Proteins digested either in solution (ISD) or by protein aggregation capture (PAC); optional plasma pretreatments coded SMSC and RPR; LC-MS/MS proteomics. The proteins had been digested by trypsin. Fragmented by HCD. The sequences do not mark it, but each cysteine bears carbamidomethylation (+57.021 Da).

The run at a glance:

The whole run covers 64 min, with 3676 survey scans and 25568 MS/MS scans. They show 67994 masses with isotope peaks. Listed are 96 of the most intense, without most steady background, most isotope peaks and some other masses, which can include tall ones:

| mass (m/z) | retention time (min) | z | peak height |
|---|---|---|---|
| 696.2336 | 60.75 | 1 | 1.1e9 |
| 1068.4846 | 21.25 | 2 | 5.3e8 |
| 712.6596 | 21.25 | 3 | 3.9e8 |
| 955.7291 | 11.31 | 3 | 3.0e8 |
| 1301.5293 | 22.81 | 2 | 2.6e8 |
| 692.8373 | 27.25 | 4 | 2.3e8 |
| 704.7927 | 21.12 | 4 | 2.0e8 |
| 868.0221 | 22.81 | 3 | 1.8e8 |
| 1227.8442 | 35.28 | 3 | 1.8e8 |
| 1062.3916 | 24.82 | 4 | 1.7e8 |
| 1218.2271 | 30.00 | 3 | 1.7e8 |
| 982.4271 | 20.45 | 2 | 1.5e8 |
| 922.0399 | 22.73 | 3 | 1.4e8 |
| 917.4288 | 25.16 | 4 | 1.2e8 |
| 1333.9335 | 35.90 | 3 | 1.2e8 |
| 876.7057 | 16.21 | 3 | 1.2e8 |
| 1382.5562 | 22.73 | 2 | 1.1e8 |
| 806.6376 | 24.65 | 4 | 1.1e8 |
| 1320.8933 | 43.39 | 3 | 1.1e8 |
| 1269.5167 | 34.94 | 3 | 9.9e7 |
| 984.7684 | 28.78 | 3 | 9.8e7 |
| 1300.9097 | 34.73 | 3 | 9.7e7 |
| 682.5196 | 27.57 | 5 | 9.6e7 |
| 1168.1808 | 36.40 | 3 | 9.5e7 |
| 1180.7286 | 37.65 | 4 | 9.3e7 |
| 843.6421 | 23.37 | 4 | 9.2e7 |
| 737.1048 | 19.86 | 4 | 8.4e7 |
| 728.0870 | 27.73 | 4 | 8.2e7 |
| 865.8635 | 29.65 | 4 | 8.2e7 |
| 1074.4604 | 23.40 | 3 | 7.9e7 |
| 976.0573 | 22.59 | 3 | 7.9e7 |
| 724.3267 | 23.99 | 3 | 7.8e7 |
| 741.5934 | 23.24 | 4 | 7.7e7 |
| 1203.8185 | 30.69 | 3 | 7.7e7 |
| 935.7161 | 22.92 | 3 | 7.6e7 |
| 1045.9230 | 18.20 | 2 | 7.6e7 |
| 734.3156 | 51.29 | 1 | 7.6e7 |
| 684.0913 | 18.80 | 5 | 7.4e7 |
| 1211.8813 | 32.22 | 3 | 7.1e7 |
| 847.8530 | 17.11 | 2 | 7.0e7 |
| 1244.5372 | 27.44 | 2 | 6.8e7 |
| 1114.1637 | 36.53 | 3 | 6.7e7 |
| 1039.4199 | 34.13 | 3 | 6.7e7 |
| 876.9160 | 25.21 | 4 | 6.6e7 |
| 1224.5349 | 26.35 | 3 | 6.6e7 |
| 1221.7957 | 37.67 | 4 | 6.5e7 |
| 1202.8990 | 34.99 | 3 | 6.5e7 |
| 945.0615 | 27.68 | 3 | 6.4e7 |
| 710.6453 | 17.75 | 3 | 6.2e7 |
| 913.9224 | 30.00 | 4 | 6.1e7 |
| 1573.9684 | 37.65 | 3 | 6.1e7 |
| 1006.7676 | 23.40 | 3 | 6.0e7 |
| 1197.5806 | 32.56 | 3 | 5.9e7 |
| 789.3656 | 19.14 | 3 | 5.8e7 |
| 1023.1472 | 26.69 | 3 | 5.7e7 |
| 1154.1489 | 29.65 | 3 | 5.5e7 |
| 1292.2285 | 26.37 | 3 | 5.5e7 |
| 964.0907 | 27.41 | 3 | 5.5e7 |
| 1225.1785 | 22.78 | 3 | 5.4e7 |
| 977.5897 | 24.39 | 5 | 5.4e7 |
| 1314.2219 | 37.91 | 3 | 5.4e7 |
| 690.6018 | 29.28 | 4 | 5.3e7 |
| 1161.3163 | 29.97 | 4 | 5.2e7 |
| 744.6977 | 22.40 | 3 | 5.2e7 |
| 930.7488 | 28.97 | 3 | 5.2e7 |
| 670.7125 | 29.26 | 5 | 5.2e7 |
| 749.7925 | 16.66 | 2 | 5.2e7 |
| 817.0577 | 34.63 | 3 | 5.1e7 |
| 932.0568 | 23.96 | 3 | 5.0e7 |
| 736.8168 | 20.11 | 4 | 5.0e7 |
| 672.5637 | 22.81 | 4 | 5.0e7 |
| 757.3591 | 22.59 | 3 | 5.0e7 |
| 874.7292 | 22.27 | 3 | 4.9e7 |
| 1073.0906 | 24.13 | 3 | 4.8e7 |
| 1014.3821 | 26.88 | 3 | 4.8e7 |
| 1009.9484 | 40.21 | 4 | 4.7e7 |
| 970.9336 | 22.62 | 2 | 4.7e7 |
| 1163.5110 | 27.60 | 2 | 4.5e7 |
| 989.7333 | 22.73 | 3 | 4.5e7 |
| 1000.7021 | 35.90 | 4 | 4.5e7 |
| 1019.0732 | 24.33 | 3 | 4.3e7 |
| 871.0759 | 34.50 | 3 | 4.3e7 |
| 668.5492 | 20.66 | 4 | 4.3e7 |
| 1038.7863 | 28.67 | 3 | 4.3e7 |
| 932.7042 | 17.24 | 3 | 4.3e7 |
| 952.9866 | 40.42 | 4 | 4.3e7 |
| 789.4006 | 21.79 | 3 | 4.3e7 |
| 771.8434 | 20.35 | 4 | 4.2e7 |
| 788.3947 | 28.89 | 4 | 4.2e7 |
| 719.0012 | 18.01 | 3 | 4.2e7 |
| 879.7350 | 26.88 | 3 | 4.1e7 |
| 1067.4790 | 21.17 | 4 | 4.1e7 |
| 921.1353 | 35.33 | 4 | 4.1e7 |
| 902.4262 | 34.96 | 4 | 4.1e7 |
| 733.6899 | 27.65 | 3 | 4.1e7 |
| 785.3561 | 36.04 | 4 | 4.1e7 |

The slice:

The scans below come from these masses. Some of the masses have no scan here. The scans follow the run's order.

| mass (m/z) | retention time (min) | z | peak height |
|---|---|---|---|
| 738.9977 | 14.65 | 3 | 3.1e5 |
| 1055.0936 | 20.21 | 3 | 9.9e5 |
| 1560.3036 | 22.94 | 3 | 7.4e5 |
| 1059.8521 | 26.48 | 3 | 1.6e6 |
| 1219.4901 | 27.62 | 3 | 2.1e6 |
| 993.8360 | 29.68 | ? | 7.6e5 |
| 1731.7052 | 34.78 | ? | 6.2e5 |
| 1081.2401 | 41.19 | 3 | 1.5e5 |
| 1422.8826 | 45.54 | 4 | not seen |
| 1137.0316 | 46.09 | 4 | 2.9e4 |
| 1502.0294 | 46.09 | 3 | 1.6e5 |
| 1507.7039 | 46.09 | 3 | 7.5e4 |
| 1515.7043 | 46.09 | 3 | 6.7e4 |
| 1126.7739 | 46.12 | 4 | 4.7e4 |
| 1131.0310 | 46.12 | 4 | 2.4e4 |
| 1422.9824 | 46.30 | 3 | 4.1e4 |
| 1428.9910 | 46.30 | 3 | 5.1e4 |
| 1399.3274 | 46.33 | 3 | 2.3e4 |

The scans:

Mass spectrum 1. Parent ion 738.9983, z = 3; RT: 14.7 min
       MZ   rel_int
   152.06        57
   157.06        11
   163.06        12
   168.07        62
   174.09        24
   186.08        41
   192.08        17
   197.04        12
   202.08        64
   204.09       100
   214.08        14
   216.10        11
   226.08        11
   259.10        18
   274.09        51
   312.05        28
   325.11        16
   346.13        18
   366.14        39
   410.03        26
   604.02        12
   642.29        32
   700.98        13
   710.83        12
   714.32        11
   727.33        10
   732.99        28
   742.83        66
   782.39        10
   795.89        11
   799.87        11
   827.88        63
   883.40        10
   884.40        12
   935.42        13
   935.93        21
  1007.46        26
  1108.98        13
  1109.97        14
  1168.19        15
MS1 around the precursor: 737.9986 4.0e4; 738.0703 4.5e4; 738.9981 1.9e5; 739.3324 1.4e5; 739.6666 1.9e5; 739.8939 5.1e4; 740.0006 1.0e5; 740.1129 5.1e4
Match: NSGSSQGLGGSPGSHSHTTM(ox)ANK - probable
Fragment matches:
ion	m/z
a(2)	174.09
b(2)	202.08
b(3)	259.10
b(4)	346.13
y(12) 2+	642.29
y(22) 3+	700.98
y(15)-CH4SO 2+	710.83
y(14) 2+	714.32
prec-H2O 3+	732.99
y(15) 2+	742.83
y(17)-CH4SO 2+	795.89
y(17) 2+	827.88
y(18)-NH3 2+	883.40
y(19) 2+	935.42
y(19) 2+ iso1	935.93

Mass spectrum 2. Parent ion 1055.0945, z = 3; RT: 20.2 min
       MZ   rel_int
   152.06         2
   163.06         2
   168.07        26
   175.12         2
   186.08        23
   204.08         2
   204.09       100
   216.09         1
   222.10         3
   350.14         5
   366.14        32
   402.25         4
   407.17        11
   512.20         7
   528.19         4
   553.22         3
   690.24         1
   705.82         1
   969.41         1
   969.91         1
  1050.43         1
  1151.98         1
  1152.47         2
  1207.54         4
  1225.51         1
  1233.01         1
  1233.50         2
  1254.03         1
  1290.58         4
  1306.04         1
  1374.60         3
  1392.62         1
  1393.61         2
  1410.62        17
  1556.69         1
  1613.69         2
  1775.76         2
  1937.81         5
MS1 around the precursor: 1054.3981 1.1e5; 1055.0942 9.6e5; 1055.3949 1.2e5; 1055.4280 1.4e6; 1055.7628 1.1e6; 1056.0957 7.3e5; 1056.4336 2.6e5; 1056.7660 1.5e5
Match: NNSNNFDLNR carrying about 1956 Da of N-glycan of unsettled composition - probable
Fragment matches:
ion	m/z
oxonium HexNAc-2H2O	168.07
y(1)	175.12
oxonium HexNAc-H2O	186.08
oxonium HexNAc	204.09
oxonium HexHexNAc	366.14
y(3)	402.25
oxonium HexHexNAcFuc	512.20
oxonium Hex2HexNAc	528.19
Y1 2+	705.82
Y4 2+	969.41
Y4 2+ iso1	969.91
Y5 2+	1050.43
Y0	1207.54
Y1	1410.62
Y1+Fuc	1556.69
Y2	1613.69
Y3	1775.76
Y4	1937.81

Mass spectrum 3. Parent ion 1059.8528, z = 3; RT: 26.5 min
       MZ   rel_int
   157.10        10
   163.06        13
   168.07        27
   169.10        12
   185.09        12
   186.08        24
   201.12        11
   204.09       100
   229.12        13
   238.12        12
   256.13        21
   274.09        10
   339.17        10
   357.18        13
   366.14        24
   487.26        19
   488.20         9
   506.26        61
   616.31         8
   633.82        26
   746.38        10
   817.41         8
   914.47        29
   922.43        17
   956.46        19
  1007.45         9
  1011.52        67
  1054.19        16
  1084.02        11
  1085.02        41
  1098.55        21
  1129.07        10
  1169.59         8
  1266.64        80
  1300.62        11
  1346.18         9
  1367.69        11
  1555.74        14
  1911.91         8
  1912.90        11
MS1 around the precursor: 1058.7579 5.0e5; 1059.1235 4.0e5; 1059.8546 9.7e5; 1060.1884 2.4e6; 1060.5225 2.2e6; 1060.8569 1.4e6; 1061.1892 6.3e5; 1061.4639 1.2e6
Match: VESGDPSLHPPPSPGTPSATPASPPASATPSQR - probable
Fragment matches:
ion	m/z
int PS-CO	157.10
int PA	169.10
int PS	185.09
a(2)	201.12
b(2)	229.12
int PGT-H2O	238.12
int PGT	256.13
int PSPG	339.17
int TPSA	357.18
y(4)	487.26
b(5)	488.20
y(10) 2+	506.26
y(13) 2+	633.82
y(7)	746.38
y(8)	817.41
y(9)	914.47
b(9)	922.43
b(20) 2+	956.46
y(10)	1011.52
prec-NH3 3+	1054.19
b(23) 2+	1084.02
y(11)	1098.55
y(12)	1169.59
y(13)	1266.64
b(13)	1300.62
y(14)	1367.69
b(16)	1555.74
b(20)	1911.91
b(20) iso1	1912.90

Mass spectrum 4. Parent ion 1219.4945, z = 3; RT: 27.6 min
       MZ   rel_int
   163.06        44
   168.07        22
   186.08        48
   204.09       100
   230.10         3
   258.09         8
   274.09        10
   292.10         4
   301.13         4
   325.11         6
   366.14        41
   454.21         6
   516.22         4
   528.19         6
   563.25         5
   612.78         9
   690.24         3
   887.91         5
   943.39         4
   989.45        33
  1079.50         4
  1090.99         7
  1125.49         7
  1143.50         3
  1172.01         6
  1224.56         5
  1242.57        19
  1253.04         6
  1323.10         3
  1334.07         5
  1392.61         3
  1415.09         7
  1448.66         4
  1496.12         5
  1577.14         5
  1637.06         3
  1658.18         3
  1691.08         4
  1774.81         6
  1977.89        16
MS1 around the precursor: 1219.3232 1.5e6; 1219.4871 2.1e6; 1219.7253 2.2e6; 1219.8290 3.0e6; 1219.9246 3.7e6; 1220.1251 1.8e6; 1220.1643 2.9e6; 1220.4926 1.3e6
Match: unassigned

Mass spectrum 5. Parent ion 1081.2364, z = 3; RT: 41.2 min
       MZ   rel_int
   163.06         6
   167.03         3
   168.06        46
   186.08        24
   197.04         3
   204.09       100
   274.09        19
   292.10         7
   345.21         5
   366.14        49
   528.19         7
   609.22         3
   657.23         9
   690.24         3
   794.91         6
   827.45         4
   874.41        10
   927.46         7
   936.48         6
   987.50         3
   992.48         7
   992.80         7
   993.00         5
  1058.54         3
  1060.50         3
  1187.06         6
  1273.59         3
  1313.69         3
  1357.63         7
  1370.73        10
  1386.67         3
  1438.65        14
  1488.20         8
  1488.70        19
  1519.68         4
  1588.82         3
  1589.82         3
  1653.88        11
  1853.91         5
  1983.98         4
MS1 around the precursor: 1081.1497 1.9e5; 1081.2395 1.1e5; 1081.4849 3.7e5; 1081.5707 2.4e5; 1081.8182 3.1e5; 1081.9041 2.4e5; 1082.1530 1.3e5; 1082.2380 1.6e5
Match: KPPSCPAPGPTGAASIVPSVPGMALDLSQIPTK - unlikely
Fragment matches:
ion	m/z
y(3)	345.21
b(17) 2+	794.91
y(16) 2+	827.45
b(9)-H2O	874.41
b(20) 2+	936.48
y(13)	1370.73
b(17)	1588.82
b(17) iso1	1589.82
y(16)	1653.88

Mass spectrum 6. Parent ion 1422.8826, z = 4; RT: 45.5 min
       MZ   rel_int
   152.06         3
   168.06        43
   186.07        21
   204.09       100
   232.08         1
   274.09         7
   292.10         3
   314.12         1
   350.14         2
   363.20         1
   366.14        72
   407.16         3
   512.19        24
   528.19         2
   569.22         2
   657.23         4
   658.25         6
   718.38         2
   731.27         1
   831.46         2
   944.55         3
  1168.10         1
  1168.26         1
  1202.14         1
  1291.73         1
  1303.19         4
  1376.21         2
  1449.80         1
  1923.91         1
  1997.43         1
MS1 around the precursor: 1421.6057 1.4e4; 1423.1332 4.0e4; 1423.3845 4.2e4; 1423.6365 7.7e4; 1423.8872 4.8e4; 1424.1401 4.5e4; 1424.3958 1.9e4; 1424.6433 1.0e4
Match: LSLLEEPGN(HexNAc7Hex7Fuc1NeuAc2)GTFTVILNQLTSR as its M+2 isotope - probable
Fragment matches:
ion	m/z
oxonium HexNAc-2H2O	168.06
oxonium HexNAc-H2O	186.07
oxonium HexNAc	204.09
oxonium NeuAc-H2O	274.09
oxonium NeuAc	292.10
y(3)	363.20
oxonium HexHexNAc	366.14
oxonium HexHexNAcFuc	512.19
oxonium Hex2HexNAc	528.19
oxonium HexHexNAcNeuAc	657.23
y(6)	718.38
y(7)	831.46
y(8)	944.55
y(11)	1291.73
Y1 2+	1303.19
Y1+Fuc 2+	1376.21
y(13)	1449.80

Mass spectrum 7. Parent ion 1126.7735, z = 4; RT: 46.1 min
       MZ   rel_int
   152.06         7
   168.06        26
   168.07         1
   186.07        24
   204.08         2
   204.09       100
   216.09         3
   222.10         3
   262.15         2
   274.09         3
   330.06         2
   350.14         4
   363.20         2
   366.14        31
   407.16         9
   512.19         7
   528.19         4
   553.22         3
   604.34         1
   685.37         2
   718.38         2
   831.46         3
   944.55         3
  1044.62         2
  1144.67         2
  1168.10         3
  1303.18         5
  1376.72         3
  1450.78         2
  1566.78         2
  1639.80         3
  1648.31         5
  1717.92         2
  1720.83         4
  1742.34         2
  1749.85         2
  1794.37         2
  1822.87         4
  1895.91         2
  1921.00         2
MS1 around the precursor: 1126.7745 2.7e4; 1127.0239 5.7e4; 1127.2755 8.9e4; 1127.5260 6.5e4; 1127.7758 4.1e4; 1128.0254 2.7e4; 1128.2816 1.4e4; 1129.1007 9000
Match: LSLLEEPGN(HexNAc5Hex4Fuc1NeuAc1)GTFTVILNQLTSR as its M+1 isotope - probable
Fragment matches:
ion	m/z
oxonium HexNAc-2H2O	168.06
oxonium HexNAc-H2O	186.07
oxonium HexNAc	204.09
y(2)	262.15
oxonium NeuAc-H2O	274.09
y(3)	363.20
oxonium HexHexNAc	366.14
oxonium HexHexNAcFuc	512.19
oxonium Hex2HexNAc	528.19
y(5)	604.34
b(6)	685.37
y(6)	718.38
y(7)	831.46
y(8)	944.55
y(10)	1144.67
Y1 2+	1303.18
Y4 2+	1566.78
y(16)	1717.92

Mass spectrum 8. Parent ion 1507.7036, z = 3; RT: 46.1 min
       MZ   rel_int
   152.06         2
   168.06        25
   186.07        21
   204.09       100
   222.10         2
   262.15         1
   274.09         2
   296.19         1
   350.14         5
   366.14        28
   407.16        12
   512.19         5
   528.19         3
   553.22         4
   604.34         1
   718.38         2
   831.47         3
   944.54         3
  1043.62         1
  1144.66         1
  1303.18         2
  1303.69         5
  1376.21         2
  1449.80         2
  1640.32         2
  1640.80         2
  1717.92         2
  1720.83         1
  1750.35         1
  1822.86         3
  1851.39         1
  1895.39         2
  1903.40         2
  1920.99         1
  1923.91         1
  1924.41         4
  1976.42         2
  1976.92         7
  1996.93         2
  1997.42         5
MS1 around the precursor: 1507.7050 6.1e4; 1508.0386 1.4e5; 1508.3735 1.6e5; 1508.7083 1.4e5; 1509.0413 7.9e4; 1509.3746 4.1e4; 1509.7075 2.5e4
Match: LSLLEEPGNGTFTVILNQLTSR with an N-glycan of about 2118 Da, composition not settled, taking the precursor as the M+1 isotope peak - probable
Fragment matches:
ion	m/z
oxonium HexNAc-2H2O	168.06
oxonium HexNAc-H2O	186.07
oxonium HexNAc	204.09
y(2)	262.15
b(3)-H2O	296.19
oxonium HexHexNAc	366.14
oxonium HexHexNAcFuc	512.19
oxonium Hex2HexNAc	528.19
y(5)	604.34
y(6)	718.38
y(7)	831.47
y(8)	944.54
y(9)	1043.62
y(10)	1144.66
Y1 2+	1303.18
Y1 2+ iso1	1303.69
Y1+Fuc 2+	1376.21
y(13)	1449.80
y(16)	1717.92

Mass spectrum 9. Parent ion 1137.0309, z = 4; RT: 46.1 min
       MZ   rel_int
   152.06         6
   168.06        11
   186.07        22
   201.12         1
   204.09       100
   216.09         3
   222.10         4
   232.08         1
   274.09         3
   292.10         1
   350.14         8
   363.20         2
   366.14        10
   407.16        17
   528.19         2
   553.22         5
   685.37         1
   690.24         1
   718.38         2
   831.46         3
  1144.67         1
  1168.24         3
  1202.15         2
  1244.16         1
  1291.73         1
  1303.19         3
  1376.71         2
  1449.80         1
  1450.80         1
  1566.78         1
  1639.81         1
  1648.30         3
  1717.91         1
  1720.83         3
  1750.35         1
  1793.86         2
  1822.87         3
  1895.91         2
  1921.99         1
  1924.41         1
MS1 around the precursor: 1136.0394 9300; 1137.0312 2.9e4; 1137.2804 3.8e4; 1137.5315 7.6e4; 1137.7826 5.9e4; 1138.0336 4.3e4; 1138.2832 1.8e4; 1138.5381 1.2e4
Match: LSLLEEPGNGTFTVILNQLTSR plus an N-glycan near 2143 Da; its composition is open - probable
Fragment matches:
ion	m/z
oxonium HexNAc-2H2O	168.06
oxonium HexNAc-H2O	186.07
b(2)	201.12
oxonium HexNAc	204.09
y(3)	363.20
oxonium HexHexNAc	366.14
oxonium Hex2HexNAc	528.19
b(6)	685.37
y(6)	718.38
y(7)	831.46
y(10)	1144.67
y(11)	1291.73
Y1 2+	1303.19
y(13)	1449.80
y(13) iso1	1450.80
Y4 2+	1566.78
y(16)	1717.91

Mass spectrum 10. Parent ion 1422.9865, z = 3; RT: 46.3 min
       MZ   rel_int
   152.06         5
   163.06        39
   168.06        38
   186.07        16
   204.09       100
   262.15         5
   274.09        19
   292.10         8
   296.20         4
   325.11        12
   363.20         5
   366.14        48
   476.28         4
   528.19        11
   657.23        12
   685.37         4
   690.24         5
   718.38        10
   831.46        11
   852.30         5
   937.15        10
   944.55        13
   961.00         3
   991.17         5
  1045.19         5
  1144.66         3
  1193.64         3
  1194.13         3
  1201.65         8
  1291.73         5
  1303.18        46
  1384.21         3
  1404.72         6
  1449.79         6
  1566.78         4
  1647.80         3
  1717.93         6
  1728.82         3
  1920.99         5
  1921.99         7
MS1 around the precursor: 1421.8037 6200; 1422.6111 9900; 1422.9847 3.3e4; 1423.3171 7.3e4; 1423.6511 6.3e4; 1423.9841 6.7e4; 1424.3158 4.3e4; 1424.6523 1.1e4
Match: LSLLEEPGNGTFTVILNQLTSR plus an N-glycan near 1865 Da; its composition is open - probable
Fragment matches:
ion	m/z
oxonium HexNAc-2H2O	168.06
oxonium HexNAc-H2O	186.07
oxonium HexNAc	204.09
y(2)	262.15
b(3)-H2O	296.20
y(3)	363.20
oxonium HexHexNAc	366.14
y(4)	476.28
oxonium Hex2HexNAc	528.19
b(6)	685.37
y(6)	718.38
y(7)	831.46
y(8)	944.55
y(10)	1144.66
Y0 2+	1201.65
y(11)	1291.73
Y1 2+	1303.18
Y2 2+	1404.72
y(13)	1449.79
Y4 2+	1566.78
Y5 2+	1647.80
y(16)	1717.93

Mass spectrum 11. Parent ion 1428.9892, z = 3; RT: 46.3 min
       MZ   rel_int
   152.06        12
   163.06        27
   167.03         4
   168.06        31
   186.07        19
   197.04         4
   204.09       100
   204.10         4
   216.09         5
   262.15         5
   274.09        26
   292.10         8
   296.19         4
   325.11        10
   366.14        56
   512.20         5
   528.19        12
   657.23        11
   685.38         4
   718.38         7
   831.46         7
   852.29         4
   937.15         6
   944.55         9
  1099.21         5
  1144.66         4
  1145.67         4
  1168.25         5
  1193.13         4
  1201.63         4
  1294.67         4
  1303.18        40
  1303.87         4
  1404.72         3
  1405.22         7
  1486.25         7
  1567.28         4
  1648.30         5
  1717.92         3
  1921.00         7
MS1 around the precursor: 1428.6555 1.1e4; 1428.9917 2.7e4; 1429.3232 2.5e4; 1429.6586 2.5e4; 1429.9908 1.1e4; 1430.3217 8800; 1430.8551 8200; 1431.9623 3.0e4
Match: LSLLEEPGNGTFTVILNQLTSR plus an N-glycan near 1882 Da; its composition is open, taking the precursor as the M+1 isotope peak - probable
Fragment matches:
ion	m/z
oxonium HexNAc-2H2O	168.06
oxonium HexNAc-H2O	186.07
oxonium HexNAc	204.09
y(2)	262.15
oxonium NeuAc-H2O	274.09
oxonium NeuAc	292.10
b(3)-H2O	296.19
oxonium HexHexNAc	366.14
oxonium HexHexNAcFuc	512.20
oxonium Hex2HexNAc	528.19
oxonium HexHexNAcNeuAc	657.23
b(6)	685.38
y(6)	718.38
y(7)	831.46
y(8)	944.55
y(10)	1144.66
y(10) iso1	1145.67
Y0 2+	1201.63
Y1 2+	1303.18
Y2 2+	1404.72
Y2 2+ iso1	1405.22
y(16)	1717.92

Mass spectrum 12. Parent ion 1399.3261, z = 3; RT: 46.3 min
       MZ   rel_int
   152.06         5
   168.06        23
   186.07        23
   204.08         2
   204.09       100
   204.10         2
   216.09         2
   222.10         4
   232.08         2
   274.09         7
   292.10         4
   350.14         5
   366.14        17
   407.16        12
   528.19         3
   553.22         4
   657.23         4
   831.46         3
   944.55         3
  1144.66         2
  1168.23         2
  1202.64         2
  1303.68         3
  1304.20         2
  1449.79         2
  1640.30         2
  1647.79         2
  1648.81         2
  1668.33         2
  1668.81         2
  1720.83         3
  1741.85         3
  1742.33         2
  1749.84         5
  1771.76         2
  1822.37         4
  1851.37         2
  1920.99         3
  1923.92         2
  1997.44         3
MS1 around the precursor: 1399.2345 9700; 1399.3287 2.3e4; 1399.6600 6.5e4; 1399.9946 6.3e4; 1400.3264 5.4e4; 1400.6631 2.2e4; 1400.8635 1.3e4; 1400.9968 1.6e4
Match: not identified

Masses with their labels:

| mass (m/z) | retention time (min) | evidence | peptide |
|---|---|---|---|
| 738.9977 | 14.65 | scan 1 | NSGSSQGLGGSPGSHSHTTM(ox)ANK |
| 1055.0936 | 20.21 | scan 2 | NNSNNFDLNR plus an N-glycan near 1956 Da; its composition is open |
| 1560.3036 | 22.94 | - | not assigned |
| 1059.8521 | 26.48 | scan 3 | VESGDPSLHPPPSPGTPSATPASPPASATPSQR |
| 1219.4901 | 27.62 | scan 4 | not assigned |
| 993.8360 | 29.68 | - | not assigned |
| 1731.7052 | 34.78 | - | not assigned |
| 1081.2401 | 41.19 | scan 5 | KPPSCPAPGPTGAASIVPSVPGMALDLSQIPTK (only a guess) |
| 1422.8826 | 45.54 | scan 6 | LSLLEEPGN(HexNAc7Hex7Fuc1NeuAc2)GTFTVILNQLTSR as its M+2 isotope |
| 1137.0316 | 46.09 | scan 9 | LSLLEEPGNGTFTVILNQLTSR carrying about 2143 Da of N-glycan of unsettled composition |
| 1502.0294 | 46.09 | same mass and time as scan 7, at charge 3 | LSLLEEPGN(HexNAc5Hex4Fuc1NeuAc1)GTFTVILNQLTSR as its M+1 isotope |
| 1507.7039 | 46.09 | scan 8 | LSLLEEPGNGTFTVILNQLTSR plus an N-glycan near 2118 Da; its composition is open, taking the precursor as the M+1 isotope peak |
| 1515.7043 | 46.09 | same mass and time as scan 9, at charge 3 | LSLLEEPGNGTFTVILNQLTSR, glycosylated (about 2143 Da of glycan, composition uncertain) |
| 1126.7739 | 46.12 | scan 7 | LSLLEEPGN(HexNAc5Hex4Fuc1NeuAc1)GTFTVILNQLTSR as its M+1 isotope |
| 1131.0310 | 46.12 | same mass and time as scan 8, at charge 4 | LSLLEEPGNGTFTVILNQLTSR, glycosylated (about 2118 Da of glycan, composition uncertain), taking the precursor as the M+1 isotope peak |
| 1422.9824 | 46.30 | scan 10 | LSLLEEPGNGTFTVILNQLTSR carrying about 1865 Da of N-glycan of unsettled composition |
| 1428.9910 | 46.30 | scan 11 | LSLLEEPGNGTFTVILNQLTSR, glycosylated (about 1882 Da of glycan, composition uncertain), taking the precursor as the M+1 isotope peak |
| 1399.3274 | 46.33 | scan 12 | not assigned |